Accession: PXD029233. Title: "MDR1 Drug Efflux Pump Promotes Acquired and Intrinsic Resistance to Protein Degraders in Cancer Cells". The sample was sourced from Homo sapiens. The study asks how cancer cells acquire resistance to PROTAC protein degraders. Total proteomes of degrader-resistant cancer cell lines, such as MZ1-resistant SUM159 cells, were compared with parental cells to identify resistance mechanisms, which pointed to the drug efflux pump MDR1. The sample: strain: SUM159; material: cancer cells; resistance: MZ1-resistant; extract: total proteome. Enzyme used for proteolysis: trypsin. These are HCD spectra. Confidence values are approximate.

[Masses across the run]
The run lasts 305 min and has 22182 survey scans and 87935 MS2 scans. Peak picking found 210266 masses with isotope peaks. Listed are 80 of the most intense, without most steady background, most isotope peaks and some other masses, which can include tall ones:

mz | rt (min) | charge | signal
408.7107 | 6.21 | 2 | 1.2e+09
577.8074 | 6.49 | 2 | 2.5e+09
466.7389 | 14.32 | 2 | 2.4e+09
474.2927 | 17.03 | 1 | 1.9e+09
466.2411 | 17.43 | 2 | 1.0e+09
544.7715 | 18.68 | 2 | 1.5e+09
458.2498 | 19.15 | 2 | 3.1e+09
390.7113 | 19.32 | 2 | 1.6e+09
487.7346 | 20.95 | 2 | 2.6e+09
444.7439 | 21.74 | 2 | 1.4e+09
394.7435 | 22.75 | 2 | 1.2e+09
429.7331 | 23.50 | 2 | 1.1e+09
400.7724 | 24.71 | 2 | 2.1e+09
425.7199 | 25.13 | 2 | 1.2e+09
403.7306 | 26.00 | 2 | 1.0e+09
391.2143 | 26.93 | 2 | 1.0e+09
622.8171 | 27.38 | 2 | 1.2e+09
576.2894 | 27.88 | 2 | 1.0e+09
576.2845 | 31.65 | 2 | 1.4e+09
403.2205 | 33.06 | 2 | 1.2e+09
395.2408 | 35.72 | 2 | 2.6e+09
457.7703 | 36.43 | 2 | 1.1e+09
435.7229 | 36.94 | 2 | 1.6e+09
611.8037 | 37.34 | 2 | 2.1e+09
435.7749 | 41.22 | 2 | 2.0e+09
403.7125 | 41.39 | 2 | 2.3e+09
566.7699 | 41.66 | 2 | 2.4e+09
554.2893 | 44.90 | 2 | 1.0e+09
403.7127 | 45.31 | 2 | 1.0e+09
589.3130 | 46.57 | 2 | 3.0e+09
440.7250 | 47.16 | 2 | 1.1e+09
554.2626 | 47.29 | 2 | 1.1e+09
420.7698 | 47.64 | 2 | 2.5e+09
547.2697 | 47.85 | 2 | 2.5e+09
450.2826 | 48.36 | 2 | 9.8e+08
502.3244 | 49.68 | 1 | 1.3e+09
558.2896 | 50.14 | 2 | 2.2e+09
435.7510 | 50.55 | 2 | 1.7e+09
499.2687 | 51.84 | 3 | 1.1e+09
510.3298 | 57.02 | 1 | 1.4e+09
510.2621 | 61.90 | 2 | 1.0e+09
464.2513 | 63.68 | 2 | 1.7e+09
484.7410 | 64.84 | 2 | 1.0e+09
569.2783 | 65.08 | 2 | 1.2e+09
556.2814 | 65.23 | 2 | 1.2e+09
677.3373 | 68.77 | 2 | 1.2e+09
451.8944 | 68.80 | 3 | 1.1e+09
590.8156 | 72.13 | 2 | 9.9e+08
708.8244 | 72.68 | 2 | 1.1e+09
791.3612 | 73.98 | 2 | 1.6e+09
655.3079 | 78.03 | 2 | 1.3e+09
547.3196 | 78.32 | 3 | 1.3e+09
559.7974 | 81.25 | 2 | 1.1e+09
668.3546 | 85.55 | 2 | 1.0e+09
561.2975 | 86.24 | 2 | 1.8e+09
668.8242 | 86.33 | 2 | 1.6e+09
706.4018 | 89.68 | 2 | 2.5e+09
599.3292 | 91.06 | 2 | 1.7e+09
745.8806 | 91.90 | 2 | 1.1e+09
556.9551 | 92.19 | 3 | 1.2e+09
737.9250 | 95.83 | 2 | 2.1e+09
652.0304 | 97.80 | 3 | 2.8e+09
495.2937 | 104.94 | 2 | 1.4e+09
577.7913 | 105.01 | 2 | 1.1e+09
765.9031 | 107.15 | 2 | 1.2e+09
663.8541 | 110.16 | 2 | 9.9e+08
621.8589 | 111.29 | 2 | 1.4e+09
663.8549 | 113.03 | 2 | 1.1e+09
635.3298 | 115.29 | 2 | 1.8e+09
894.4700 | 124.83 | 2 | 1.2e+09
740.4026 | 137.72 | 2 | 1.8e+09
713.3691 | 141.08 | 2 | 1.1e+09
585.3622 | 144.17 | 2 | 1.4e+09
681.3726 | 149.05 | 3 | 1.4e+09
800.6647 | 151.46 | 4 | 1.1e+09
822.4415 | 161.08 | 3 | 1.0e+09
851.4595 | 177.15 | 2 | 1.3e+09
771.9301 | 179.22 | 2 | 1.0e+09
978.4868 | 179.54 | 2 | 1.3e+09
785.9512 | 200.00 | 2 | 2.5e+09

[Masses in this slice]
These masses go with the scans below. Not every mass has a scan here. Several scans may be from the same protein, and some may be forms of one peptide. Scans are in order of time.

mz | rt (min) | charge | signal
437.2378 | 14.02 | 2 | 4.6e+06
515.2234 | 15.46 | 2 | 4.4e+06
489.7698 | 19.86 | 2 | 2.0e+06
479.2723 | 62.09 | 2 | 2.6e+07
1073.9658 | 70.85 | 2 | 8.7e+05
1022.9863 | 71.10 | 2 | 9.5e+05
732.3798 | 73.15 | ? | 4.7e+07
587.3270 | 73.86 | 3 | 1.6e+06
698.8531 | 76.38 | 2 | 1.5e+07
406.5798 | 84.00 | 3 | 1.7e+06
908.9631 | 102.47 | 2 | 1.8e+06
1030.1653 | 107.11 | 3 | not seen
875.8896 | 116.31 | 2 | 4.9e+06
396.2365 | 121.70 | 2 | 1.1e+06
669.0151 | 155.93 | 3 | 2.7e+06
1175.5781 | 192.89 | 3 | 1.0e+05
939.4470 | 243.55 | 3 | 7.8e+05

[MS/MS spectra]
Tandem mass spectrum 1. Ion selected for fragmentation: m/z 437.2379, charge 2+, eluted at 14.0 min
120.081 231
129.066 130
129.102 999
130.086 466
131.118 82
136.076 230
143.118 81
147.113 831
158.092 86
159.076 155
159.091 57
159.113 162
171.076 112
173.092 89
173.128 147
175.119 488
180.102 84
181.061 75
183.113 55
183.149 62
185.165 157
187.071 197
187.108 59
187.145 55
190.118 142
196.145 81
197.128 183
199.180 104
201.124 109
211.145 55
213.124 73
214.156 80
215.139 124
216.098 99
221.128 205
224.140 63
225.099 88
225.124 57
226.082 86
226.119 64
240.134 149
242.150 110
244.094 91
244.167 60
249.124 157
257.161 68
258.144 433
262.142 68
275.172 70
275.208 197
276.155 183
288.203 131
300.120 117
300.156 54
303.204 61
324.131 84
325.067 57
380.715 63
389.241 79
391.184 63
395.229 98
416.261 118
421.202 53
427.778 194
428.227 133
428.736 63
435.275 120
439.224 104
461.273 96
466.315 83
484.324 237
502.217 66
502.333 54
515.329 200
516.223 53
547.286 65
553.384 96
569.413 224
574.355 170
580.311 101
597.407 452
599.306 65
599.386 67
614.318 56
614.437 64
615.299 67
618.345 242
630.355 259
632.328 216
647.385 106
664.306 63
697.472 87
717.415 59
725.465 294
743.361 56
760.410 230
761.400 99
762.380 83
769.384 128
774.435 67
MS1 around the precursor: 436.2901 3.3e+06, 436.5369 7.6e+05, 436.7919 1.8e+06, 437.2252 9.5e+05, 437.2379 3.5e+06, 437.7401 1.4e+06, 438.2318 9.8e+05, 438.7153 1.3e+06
Hits:
#1 [+42.0106]-AGELADKK: probable, 90%
Explained peaks:
- 129.102: y_1-H2O
- 147.113: y_1
- 130.086: y_1-NH3
- 760.410: y_7
- 275.208: y_2
- 574.355: y_5
- 428.227: precursor-H2O²⁺
- 300.120: b_3
- 171.076: b_2
- 461.273: y_4
- 380.715: y_7²⁺

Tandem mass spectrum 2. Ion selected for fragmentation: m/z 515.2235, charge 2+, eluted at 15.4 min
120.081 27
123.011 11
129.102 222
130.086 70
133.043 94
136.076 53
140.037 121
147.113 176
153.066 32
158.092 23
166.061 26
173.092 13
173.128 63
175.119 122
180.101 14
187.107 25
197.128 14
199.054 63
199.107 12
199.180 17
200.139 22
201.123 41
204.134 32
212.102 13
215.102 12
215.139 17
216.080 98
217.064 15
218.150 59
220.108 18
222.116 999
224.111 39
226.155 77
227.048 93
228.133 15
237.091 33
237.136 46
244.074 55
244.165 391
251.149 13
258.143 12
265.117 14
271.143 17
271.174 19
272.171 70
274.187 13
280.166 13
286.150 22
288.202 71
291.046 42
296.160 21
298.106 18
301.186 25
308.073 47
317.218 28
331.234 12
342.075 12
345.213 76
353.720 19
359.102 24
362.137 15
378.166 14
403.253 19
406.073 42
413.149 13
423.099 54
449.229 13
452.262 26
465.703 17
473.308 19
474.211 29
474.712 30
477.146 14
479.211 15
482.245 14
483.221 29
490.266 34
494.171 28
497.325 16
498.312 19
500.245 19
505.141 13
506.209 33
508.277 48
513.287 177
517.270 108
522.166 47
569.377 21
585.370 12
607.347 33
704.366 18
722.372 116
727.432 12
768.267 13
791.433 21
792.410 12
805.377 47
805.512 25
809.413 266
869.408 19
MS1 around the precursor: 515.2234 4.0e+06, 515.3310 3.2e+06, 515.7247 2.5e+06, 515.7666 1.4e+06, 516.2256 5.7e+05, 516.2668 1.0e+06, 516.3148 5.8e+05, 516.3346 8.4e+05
Hits:
#1 C[+57.0215]M[+15.9949]DVYTPK: confident, 99%
Explained peaks:
- 244.165: y_2
- 129.102: y_1-H2O
- 147.113: y_1
- 722.372: y_6
- 133.043: a_1
- 226.155: y_2-H2O
- 345.213: y_3
- 130.086: y_1-NH3
- 244.074: b_2-CH4SO
- 423.099: b_3
- 136.076: imm. Y
- 508.277: y_4
- 308.073: b_2
- 522.166: b_4
- 490.266: y_4-H2O
- 607.347: y_5
- 483.221: precursor-CH4SO²⁺
- 494.171: a_4
- 359.102: b_3-CH4SO
- 869.408: y_7
- 704.366: y_6-H2O
- 362.137: int. M[+15.9949]DV
- 479.211: int. DVYT
- 378.166: int. DVY
- 768.267: b_6-H2O

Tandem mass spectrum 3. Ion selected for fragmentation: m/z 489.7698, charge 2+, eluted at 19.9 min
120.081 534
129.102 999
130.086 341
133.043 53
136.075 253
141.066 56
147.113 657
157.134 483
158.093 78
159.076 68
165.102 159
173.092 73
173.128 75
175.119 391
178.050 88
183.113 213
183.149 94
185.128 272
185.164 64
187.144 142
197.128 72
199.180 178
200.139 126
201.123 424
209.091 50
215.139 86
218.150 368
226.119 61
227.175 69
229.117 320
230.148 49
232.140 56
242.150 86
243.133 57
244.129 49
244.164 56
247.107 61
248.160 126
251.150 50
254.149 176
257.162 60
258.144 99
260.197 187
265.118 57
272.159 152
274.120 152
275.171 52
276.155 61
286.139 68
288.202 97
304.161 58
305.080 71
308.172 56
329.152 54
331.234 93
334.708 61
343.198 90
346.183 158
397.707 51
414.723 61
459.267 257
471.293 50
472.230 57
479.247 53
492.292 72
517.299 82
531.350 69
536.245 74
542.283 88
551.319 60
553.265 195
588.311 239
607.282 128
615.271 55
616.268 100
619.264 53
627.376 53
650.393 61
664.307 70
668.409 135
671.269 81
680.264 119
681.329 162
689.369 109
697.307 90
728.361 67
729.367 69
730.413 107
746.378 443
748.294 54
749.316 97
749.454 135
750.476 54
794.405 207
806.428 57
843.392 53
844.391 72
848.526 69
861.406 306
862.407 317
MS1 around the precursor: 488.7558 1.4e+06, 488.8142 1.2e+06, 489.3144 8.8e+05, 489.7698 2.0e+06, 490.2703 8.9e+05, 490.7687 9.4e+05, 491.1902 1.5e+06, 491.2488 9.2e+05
Hits:
#1 ALLQTM[+15.9949]ASK: confident, 98%
Explained peaks:
- 129.102: y_1-H2O
- 147.113: y_1
- 157.134: a_2
- 130.086: y_1-NH3
- 185.128: b_2
- 794.405: y_7
- 553.265: y_5
- 681.329: y_6
- 730.413: y_7-CH4SO
- 728.361: b_7-NH3
- 397.707: y_7²⁺

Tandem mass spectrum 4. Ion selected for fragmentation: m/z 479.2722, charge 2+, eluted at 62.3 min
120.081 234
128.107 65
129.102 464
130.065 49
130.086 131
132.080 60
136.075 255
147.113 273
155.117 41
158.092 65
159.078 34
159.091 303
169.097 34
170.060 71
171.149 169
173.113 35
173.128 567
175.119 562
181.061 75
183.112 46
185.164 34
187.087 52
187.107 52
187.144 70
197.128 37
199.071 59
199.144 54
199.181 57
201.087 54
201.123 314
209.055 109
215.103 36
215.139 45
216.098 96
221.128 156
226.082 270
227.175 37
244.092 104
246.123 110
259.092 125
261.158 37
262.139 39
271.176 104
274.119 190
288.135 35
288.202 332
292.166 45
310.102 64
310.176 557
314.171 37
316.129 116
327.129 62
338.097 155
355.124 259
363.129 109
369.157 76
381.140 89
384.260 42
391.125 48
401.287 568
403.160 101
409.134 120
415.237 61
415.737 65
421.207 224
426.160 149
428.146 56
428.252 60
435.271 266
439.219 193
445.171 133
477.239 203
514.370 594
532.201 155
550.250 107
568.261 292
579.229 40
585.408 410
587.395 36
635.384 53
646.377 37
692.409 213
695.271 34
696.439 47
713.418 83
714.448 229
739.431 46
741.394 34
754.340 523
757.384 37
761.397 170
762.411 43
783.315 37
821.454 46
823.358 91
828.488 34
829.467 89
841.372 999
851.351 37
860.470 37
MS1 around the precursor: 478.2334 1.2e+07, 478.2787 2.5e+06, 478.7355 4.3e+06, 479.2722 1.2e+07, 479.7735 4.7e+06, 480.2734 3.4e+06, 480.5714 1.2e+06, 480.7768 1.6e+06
Hits:
#1 ENEALLLR: confident, 99%
Explained peaks:
- 514.370: y_4
- 401.287: y_3
- 175.119: y_1
- 585.408: y_5
- 288.202: y_2
- 226.082: b_2-H2O
- 355.124: b_3-H2O
- 714.448: y_6
- 426.160: b_4-H2O
- 271.176: y_2-NH3
- 244.092: b_2
- 216.098: a_2
- 158.092: y_1-NH3
- 696.439: y_6-H2O
- 384.260: y_3-NH3
- 314.171: int. EAL
- 828.488: y_7
Further peaks fit a co-eluting peptide: ISWEEYK (2+, m/z 477.73): y_1 147.113, b_2 201.123, y_2 310.176, y_3 439.219, y_4 568.261, y_5 754.340, y_6 841.372

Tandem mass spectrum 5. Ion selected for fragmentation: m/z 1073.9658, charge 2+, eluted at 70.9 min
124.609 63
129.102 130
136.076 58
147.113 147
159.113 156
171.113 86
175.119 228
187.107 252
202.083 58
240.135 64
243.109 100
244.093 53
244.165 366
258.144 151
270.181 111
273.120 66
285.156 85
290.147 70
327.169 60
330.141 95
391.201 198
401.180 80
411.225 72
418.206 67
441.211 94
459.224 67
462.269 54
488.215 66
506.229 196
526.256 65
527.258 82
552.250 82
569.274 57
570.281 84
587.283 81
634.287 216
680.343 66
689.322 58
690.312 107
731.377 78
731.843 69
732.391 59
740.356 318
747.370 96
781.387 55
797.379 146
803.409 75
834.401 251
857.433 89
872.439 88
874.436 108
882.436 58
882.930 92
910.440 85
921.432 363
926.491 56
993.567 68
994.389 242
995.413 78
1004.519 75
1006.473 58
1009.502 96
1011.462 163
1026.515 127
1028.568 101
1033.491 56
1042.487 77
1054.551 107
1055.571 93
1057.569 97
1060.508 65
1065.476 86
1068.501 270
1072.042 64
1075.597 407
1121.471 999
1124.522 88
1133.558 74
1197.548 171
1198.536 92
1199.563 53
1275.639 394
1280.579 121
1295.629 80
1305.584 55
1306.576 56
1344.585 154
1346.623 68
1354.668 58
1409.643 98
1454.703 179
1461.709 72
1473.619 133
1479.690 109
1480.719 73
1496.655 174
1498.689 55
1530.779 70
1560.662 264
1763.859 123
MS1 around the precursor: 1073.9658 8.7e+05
Hits:
#1 SVASNQSEM[+15.9949]EFSSLQDM[+15.9949]PK: confident, 99%
Explained peaks:
- 244.165: y_2
- 921.432: y_8
- 1068.501: y_9
- 1560.662: y_13
- 187.107: b_2
- 834.401: y_7
- 634.287: y_5
- 391.201: y_3
- 506.229: y_4
- 1496.655: y_13-CH4SO
- 1197.548: y_10
- 159.113: a_2
- 1344.585: y_11
- 258.144: b_3
- 147.113: y_1
- 1473.619: y_12
- 129.102: y_1-H2O
- 1280.579: y_11-CH4SO
- 747.370: y_6
- 330.141: int. SNQ
- 441.211: b_5-H2O
- 857.433: y_8-CH4SO
- 587.283: b_6
- 401.180: int. ASNQ
- 459.224: b_5
- 488.215: y_4-H2O
- 273.120: int. ASN
- 240.135: b_3-H2O
- 327.169: b_4-H2O
- 569.274: b_6-H2O

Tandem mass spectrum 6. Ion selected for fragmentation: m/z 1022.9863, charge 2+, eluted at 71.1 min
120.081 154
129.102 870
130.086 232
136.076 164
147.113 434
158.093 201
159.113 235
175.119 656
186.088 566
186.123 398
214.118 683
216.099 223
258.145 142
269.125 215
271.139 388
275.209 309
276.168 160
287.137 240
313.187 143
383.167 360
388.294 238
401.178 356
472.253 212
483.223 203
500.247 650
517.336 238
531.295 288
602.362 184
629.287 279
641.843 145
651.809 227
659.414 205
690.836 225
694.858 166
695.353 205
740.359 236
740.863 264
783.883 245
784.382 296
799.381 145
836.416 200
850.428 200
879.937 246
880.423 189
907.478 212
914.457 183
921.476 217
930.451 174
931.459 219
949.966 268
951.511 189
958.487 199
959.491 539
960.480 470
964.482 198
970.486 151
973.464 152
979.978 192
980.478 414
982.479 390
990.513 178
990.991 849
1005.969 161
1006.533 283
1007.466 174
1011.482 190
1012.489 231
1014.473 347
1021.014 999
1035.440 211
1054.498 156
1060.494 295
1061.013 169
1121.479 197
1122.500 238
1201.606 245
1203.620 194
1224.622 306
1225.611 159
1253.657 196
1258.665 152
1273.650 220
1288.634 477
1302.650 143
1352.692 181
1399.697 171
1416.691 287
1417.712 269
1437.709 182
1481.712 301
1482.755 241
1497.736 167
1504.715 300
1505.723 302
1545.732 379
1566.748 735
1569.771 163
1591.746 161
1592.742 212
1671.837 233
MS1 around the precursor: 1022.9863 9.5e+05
Hits:
#1 NATNVEQSFM[+15.9949]TM[+15.9949]AAEIKK: confident, 99%
Explained peaks:
- 129.102: y_1-H2O
- 990.991: precursor-CH4SO²⁺
- 500.247: b_5
- 186.088: b_2
- 1288.634: y_11
- 147.113: y_1
- 1545.732: y_13
- 383.167: b_4-H2O
- 401.178: b_4
- 1014.473: precursor-NH3²⁺
- 275.209: y_2
- 1416.691: y_12
- 629.287: b_6
- 879.937: y_15²⁺
- 1201.606: y_10
- 287.137: b_3
- 388.294: y_3
- 517.336: y_4
- 130.086: y_1-NH3
- 269.125: b_3-H2O
- 472.253: a_5
- 659.414: y_6
- 483.223: b_5-NH3
- 158.093: a_2
- 1352.692: y_12-CH4SO
- 930.451: y_16²⁺
- 120.081: imm. F

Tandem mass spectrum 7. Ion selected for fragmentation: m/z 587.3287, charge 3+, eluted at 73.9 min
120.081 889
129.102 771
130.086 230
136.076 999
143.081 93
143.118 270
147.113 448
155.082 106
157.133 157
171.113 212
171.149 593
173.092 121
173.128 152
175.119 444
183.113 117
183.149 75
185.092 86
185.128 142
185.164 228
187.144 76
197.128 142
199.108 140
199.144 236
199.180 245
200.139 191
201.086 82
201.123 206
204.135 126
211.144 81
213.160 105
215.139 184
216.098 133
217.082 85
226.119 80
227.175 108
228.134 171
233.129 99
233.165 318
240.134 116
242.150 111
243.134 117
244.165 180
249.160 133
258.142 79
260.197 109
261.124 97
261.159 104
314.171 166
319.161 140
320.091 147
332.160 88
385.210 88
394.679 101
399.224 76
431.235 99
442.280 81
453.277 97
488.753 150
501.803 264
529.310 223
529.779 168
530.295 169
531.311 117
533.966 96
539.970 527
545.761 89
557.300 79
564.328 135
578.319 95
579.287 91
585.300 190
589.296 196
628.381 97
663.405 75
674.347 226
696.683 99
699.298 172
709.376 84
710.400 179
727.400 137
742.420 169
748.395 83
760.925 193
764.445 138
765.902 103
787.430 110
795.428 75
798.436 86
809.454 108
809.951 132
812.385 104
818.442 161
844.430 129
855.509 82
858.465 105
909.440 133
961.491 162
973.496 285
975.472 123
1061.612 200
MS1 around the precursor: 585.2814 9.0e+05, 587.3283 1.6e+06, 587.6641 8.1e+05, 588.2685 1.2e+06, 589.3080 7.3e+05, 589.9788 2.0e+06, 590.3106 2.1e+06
Hits:
#1 [+43.0058]-VPTTEKPTVTVNFRK: probable, 85%
#2 something else: unlikely, 15%
Explained peaks:
- 120.081: imm. F
- 129.102: y_1-H2O
- 539.970: y_14³⁺
- 147.113: y_1
- 130.086: y_1-NH3
- 1061.612: y_9
- 760.925: y_13²⁺
- 710.400: y_12²⁺
- 764.445: y_6
- 564.328: y_4
- 809.951: y_14²⁺+i
- 531.311: y_9²⁺
- 240.134: b_2
- 809.454: y_14²⁺
- 143.081: b_1
- 798.436: b_14-H2O²⁺
- 663.405: y_5

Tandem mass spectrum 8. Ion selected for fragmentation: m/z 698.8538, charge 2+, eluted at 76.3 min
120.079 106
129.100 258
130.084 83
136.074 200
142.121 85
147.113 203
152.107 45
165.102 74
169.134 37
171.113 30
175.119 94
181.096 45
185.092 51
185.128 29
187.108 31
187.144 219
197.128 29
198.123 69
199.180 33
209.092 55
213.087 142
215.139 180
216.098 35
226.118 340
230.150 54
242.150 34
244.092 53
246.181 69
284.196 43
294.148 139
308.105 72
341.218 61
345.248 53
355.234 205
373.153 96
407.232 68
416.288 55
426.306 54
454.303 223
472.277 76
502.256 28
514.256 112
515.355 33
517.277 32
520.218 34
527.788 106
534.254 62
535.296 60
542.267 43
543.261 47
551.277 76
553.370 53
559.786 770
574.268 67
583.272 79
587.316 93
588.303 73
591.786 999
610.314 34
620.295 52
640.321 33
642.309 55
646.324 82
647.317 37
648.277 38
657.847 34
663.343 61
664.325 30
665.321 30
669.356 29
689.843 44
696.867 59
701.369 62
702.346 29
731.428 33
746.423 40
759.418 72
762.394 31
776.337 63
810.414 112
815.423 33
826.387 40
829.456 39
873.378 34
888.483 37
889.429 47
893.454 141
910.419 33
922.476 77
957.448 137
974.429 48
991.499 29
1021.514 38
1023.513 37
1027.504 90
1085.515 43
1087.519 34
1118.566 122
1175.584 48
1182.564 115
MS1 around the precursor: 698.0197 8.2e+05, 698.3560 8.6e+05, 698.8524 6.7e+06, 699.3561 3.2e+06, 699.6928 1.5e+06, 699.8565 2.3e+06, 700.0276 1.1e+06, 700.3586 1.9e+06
Hits:
#1 LTPQM[+15.9949]FQQLM[+15.9949]K: confident, 99%
Explained peaks:
- 591.786: y_9²⁺
- 559.786: y_9-CH4SO²⁺
- 187.144: a_2
- 147.113: y_1
- 215.139: b_2
- 893.454: y_7-CH4SO
- 294.148: y_2
- 957.448: y_7
- 1118.566: y_9-CH4SO
- 1182.564: y_9
- 810.414: y_6
- 120.079: imm. F
- 373.153: int. PQM[+15.9949]
- 130.084: y_1-NH3
- 646.324: y_5-NH3
- 583.272: y_9-NH3²⁺
- 407.232: y_3
- 776.337: int. PQM[+15.9949]FQQ
- 663.343: y_5
- 642.309: y_10²⁺
- 230.150: y_2-CH4SO
- 543.261: y_8²⁺
- 689.843: precursor-H2O²⁺
- 1085.515: y_8
- 284.196: a_3
- 746.423: y_6-CH4SO
- 1021.514: y_8-CH4SO
- 648.277: int. PQM[+15.9949]FQ
- 520.218: int. PQM[+15.9949]F
- 610.314: y_10-CH4SO²⁺
- 517.277: y_4-H2O
- 197.128: b_2-H2O

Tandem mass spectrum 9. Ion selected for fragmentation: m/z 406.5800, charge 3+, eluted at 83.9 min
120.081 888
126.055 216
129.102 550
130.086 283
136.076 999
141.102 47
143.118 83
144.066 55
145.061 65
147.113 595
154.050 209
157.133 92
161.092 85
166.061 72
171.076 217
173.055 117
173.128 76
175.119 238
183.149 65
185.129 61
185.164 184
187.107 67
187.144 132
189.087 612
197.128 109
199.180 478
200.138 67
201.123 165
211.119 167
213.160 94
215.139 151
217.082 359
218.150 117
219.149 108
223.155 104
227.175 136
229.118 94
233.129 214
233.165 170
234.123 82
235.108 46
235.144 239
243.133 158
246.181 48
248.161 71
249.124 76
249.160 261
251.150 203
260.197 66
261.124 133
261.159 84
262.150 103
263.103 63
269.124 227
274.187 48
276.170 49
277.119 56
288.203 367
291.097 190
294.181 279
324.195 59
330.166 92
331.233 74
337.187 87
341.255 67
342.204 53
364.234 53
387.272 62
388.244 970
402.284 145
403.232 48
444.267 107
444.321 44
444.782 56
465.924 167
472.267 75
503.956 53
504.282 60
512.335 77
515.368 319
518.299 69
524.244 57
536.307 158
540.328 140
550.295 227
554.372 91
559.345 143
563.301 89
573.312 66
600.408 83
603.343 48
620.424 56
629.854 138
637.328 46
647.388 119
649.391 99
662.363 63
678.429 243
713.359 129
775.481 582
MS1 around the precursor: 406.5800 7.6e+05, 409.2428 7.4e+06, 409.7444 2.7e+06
Hits:
#1 SELIPYLVRK: confident, 98%
Explained peaks:
- 136.076: imm. Y
- 388.244: y_6²⁺
- 189.087: a_2
- 147.113: y_1
- 775.481: y_6
- 129.102: y_1-H2O
- 217.082: b_2
- 515.368: y_4
- 130.086: y_1-NH3
- 678.429: y_5
- 402.284: y_3
- 330.166: b_3
- 444.782: y_7²⁺

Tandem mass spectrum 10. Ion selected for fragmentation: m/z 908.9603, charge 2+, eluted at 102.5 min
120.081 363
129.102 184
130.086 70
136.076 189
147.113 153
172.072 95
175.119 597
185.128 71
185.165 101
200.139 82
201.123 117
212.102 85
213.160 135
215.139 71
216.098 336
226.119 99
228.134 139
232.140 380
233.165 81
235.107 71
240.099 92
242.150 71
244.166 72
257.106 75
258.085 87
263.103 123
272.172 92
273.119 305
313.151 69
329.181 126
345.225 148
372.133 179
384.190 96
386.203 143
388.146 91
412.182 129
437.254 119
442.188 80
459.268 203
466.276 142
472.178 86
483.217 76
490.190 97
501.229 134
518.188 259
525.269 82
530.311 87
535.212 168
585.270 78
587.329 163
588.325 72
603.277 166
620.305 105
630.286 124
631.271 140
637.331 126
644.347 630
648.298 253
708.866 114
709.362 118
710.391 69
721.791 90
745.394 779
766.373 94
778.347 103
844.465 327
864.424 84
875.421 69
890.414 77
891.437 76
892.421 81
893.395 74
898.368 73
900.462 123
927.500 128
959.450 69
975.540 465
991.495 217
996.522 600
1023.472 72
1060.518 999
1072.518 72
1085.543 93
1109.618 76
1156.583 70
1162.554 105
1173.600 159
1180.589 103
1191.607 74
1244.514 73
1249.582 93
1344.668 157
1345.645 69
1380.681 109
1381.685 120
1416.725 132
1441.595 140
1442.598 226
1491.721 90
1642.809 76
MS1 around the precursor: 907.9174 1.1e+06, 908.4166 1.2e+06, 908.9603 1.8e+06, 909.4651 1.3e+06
Hits:
#1 [-17.0265]-QGSGVILRQEEAEYVR: probable, 90%
Explained peaks:
- 175.119: y_1
- 136.076: imm. Y
- 412.182: b_5
- 637.331: y_5
- 900.462: precursor-NH3²⁺
- 1381.685: b_13+i
- 437.254: y_3
- 1380.681: b_13
- 620.305: y_5-NH3
- 1162.554: y_9-NH3
- 1180.589: b_11
- 384.190: a_5
- 766.373: y_6
- 525.269: b_6
- 1642.809: b_15
- 1023.472: y_8

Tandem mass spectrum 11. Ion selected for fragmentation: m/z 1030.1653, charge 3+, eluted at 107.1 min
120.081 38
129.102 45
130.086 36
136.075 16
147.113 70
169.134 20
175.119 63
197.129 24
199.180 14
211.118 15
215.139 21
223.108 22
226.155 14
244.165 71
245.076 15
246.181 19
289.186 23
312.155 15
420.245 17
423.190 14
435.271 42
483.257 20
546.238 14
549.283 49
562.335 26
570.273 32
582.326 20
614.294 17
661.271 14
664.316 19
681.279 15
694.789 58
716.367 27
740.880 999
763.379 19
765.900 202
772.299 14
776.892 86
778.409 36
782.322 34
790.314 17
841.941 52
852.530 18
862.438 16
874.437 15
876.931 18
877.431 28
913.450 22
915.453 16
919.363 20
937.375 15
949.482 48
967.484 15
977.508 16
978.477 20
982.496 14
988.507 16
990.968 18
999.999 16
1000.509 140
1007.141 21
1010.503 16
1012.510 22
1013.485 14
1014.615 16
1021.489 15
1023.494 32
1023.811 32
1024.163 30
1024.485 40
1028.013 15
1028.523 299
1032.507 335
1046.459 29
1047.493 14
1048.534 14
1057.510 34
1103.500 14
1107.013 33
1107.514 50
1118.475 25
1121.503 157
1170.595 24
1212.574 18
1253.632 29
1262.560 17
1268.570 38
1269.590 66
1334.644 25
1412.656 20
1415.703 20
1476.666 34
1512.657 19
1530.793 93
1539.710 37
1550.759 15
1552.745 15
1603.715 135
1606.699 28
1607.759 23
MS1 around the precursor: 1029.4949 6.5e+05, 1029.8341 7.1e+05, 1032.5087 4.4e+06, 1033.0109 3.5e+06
Hits:
#1 RLLQIIDRDGEEEEEEEEPLDESSVK at M+2: probable, 90%
Explained peaks:
- 147.113: y_1
- 1269.590: b_21²⁺
- 1107.514: b_18²⁺+i
- 549.283: y_5
- 129.102: y_1-H2O
- 130.086: y_1-NH3
- 1107.013: b_18²⁺
- 1023.494: precursor-H2O³⁺
- 1023.811: precursor-NH3³⁺
- 562.335: b_9²⁺
- 913.450: b_15²⁺
- 582.326: b_10-NH3²⁺
- 246.181: y_2
- 664.316: y_6
- 852.530: b_7
- 420.245: y_4

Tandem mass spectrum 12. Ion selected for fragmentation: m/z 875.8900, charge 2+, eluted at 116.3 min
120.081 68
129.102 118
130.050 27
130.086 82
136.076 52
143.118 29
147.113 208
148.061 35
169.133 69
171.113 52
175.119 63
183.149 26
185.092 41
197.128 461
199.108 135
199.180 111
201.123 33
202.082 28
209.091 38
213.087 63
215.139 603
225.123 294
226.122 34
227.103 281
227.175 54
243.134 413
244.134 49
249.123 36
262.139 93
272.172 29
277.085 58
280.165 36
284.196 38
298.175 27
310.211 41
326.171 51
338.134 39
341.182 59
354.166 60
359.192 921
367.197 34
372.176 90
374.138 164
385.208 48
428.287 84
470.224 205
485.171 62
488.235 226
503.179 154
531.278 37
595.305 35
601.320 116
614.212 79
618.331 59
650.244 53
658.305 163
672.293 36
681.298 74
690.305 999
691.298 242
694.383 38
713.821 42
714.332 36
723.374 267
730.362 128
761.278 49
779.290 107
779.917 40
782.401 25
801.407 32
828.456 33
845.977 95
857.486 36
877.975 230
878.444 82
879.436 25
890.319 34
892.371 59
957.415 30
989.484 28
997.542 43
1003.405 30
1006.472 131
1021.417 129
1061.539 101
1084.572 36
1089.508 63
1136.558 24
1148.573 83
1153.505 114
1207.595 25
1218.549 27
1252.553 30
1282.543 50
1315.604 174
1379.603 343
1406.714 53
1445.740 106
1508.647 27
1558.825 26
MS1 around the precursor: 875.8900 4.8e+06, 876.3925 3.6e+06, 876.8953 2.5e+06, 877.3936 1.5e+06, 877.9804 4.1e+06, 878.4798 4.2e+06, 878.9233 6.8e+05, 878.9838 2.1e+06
Hits:
#1 ELEPEM[+15.9949]EFEIEPDK: confident, 99%
Explained peaks:
- 690.305: y_11²⁺
- 359.192: y_3
- 215.139: a_2
- 243.134: b_2
- 1379.603: y_11
- 225.123: b_2-H2O
- 227.103: int. EP
- 488.235: y_4
- 147.113: y_1
- 470.224: y_4-H2O
- 1315.604: y_11-CH4SO
- 374.138: int. PEM[+15.9949]
- 658.305: y_11-CH4SO²⁺
- 503.179: int. EPEM[+15.9949]
- 199.108: int. EP-CO
- 1006.472: y_8
- 1021.417: b_8
- 730.362: y_6
- 129.102: y_1-H2O
- 601.320: y_5
- 1153.505: y_9
- 779.290: int. PEM[+15.9949]EFE
- 262.139: y_2
- 372.176: b_3
- 130.086: y_1-NH3
- 681.298: y_11-H2O²⁺
- 120.081: imm. F
- 1089.508: y_9-CH4SO
- 213.087: int. PD
- 354.166: b_3-H2O
- 341.182: y_3-H2O
- 277.085: int. EM[+15.9949]
- 650.244: int. PEM[+15.9949]EF
- 1282.543: y_10
- 185.092: int. PD-CO
- 209.091: int. EP-H2O
- 957.415: b_8-CH4SO
- 1003.405: b_8-H2O
- 1218.549: y_10-CH4SO
- 1508.647: y_12

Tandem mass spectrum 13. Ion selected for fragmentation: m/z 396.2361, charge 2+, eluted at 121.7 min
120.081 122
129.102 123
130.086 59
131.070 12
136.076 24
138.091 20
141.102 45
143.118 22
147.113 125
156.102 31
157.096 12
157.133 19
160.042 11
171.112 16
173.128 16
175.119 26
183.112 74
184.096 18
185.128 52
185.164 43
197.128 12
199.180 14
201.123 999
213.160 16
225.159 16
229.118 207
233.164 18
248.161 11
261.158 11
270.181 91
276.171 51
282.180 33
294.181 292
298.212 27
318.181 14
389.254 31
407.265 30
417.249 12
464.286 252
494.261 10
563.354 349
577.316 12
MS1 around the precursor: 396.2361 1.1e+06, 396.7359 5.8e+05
Hits:
#1 DLVGIFK: confident, 99%
Explained peaks:
- 201.123: a_2
- 563.354: y_5
- 294.181: y_2
- 464.286: y_4
- 229.118: b_2
- 147.113: y_1
- 129.102: y_1-H2O
- 120.081: imm. F
- 270.181: int. LVG
- 130.086: y_1-NH3
- 276.171: y_2-H2O
- 185.164: int. LV-CO
- 282.180: y_5²⁺
- 389.254: y_3-H2O
- 407.265: y_3
- 143.118: int. GI-CO
- 233.164: int. IF-CO
- 171.112: int. GI
- 213.160: int. LV
- 318.181: int. GIF
- 417.249: int. VGIF
- 157.096: int. VG
- 261.158: int. IF

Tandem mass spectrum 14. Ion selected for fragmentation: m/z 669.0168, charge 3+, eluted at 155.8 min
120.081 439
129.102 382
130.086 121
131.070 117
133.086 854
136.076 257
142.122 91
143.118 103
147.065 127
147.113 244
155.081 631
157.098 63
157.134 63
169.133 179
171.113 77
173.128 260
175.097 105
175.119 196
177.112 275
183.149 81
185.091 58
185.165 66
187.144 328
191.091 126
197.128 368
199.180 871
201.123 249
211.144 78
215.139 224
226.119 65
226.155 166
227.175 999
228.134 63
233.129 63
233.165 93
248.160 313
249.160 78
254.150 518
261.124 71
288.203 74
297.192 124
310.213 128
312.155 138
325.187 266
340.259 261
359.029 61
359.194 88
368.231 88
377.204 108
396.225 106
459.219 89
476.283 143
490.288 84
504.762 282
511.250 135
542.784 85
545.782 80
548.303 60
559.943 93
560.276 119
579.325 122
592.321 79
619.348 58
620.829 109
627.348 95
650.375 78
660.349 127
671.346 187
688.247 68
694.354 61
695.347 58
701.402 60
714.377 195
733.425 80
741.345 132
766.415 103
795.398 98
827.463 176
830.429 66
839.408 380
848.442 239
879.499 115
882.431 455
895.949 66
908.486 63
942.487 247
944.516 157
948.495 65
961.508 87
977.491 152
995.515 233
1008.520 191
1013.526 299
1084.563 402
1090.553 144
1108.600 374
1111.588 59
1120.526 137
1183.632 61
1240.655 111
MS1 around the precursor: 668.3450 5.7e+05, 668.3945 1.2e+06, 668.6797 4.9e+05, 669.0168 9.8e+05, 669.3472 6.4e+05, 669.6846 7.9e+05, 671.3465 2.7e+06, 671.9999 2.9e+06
Hits:
#1 KYIVDFLM[+15.9949]EN[+0.9840]GSITSIR at M+2: likely, 75%
#2 something else: unlikely, 25%
Explained peaks:
- 120.081: imm. F
- 504.762: b_8-H2O²⁺
- 136.076: imm. Y
- 848.442: y_8
- 175.119: y_1
- 1008.520: b_8-H2O
- 977.491: y_9
- 476.283: y_4
- 741.345: y_13-H2O²⁺
- 879.499: b_7
- 766.415: b_6
- 733.425: y_7
- 288.203: y_2
- 830.429: y_8-H2O
- 619.348: b_5

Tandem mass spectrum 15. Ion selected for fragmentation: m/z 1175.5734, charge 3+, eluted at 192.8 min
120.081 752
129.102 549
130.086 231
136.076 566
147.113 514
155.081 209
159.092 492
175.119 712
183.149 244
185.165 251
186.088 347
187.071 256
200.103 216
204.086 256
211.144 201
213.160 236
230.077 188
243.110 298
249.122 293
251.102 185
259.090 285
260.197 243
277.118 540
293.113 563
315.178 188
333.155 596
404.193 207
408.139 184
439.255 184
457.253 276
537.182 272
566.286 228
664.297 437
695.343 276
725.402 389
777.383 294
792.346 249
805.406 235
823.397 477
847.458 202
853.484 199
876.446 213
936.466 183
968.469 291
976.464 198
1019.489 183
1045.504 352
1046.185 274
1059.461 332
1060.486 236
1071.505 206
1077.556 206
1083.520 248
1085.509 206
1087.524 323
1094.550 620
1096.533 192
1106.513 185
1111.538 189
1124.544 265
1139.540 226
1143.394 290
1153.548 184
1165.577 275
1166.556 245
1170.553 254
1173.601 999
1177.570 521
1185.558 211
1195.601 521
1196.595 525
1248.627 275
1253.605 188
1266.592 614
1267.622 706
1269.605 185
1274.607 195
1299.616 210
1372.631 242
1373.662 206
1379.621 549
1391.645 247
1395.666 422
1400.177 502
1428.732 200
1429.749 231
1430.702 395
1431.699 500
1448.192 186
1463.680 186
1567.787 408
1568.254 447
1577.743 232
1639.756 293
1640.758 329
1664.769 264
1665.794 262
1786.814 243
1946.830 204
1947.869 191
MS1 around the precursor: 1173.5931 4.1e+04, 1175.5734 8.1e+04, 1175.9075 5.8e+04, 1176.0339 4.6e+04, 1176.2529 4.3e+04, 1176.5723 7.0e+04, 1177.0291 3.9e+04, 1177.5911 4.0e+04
Hits:
#1 EFLPEGQDIGAFVAEQKVEYTLGEESEAPGQR at M+1: possible, 45%
#2 something else: possible, 55%
Explained peaks:
- 120.081: imm. F
- 175.119: y_1
- 136.076: imm. Y
- 277.118: b_2
- 1045.504: y_29³⁺
- 1059.461: y_10
- 249.122: a_2
- 457.253: y_4
- 1664.769: y_15
- 1139.540: b_11-H2O

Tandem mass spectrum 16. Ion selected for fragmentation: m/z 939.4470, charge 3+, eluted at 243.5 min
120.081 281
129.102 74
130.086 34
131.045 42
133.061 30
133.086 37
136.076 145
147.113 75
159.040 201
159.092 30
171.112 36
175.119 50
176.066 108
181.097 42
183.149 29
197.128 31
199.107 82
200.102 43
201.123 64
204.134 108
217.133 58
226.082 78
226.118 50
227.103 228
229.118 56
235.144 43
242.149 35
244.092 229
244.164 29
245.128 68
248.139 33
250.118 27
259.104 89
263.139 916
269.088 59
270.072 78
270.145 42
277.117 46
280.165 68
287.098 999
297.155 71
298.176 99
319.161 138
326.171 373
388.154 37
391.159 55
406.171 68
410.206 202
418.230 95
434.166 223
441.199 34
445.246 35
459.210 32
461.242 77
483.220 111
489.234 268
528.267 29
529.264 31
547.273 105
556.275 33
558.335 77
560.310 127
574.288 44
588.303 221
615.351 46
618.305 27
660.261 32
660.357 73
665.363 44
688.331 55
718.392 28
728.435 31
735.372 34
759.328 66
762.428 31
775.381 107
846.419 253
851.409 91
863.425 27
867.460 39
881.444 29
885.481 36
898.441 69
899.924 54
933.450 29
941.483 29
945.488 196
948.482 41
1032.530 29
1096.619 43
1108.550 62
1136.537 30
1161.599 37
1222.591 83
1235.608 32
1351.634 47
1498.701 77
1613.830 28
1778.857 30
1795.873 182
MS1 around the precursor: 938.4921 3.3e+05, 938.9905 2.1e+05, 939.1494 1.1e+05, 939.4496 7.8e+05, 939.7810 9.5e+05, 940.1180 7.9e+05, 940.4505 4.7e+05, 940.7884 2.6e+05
Hits:
#1 [+43.0058]-DQFPEVYVPTVFENYVADIEVDGK: probable, 90%
Explained peaks:
- 287.098: b_2
- 263.139: int. VY
- 326.171: int. PEV
- 120.081: imm. F
- 489.234: int. PEVY
- 846.419: y_8
- 244.092: int. EN
- 227.103: int. PE
- 434.166: b_3
- 588.303: int. PEVYV
- 159.040: b_1
- 945.488: y_9
- 1795.873: y_16
- 136.076: imm. Y
- 319.161: y_3
- 204.134: y_2
- 775.381: y_7
- 547.273: y_5
- 298.176: int. VPT
- 418.230: y_4
- 259.104: a_2
- 1222.591: y_11
- 199.107: int. PT
- 226.082: int. EN-H2O
- 270.072: b_2-NH3
- 461.242: int. YVPT
- 1498.701: y_13
- 147.113: y_1
- 129.102: y_1-H2O
- 660.357: y_6
- 898.441: y_16²⁺
- 245.128: int. FP
- 406.171: a_3
- 280.165: int. VPT-H2O
- 759.328: b_6
- 201.123: int. TV
- 1108.550: y_10
- 269.088: b_2-H2O
- 217.133: int. FP-CO
- 229.118: int. EV
- 391.159: int. FEN
- 688.331: int. PTVFEN
- 1351.634: y_12
- 277.117: int. FE
- 574.288: int. PTVFE
- 235.144: int. VY-CO
- 131.045: a_1
- 181.097: int. PT-H2O
- 171.112: int. VA
- 445.246: int. PTVF
- 130.086: y_1-NH3
- 660.261: b_5
- 529.264: y_5-H2O
- 197.128: int. VP
- 1778.857: y_16-NH3
- 933.450: precursor-H2O³⁺

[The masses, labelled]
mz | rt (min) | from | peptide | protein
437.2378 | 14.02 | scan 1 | [+42.0106]-AGELADKK | DDX23
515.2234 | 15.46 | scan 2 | C[+57.0215]M[+15.9949]DVYTPK | CSNK2B
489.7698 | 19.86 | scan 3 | ALLQTM[+15.9949]ASK | HEATR3
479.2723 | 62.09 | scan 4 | ENEALLLR | FERMT2
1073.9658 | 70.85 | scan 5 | SVASNQSEM[+15.9949]EFSSLQDM[+15.9949]PK | CCAR2
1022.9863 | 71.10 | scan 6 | NATNVEQSFM[+15.9949]TM[+15.9949]AAEIKK | RAB1A
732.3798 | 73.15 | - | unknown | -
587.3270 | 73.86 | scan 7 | [+43.0058]-VPTTEKPTVTVNFRK | EIF4G1
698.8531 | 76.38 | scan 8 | LTPQM[+15.9949]FQQLM[+15.9949]K | EIF4G1
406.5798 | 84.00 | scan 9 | SELIPYLVRK | EIF2B3
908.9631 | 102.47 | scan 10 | [-17.0265]-QGSGVILRQEEAEYVR | CRK
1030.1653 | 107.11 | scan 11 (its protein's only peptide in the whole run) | RLLQIIDRDGEEEEEEEEPLDESSVK at M+2 | CTNNBL1 (rests on one peptide)
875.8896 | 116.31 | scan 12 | ELEPEM[+15.9949]EFEIEPDK | PNN
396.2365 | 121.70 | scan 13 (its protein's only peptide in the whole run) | DLVGIFK | WDSUB1 (rests on one peptide)
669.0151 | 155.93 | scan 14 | KYIVDFLM[+15.9949]EN[+0.9840]GSITSIR at M+2 (uncertain) | EIF2B3, if the peptide is right
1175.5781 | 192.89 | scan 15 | EFLPEGQDIGAFVAEQKVEYTLGEESEAPGQR at M+1 (only a guess) | EIF4G1, if the peptide is right
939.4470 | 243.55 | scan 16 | [+43.0058]-DQFPEVYVPTVFENYVADIEVDGK | RHOA

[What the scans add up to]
- Scans 7 and 8: 2 peptides of Eukaryotic translation initiation factor 4 gamma 1 (EIF4G1, Q04637). These scans cover residues 771-781 and 827-841 of its 1599 residues. Scan 15 may belong here too.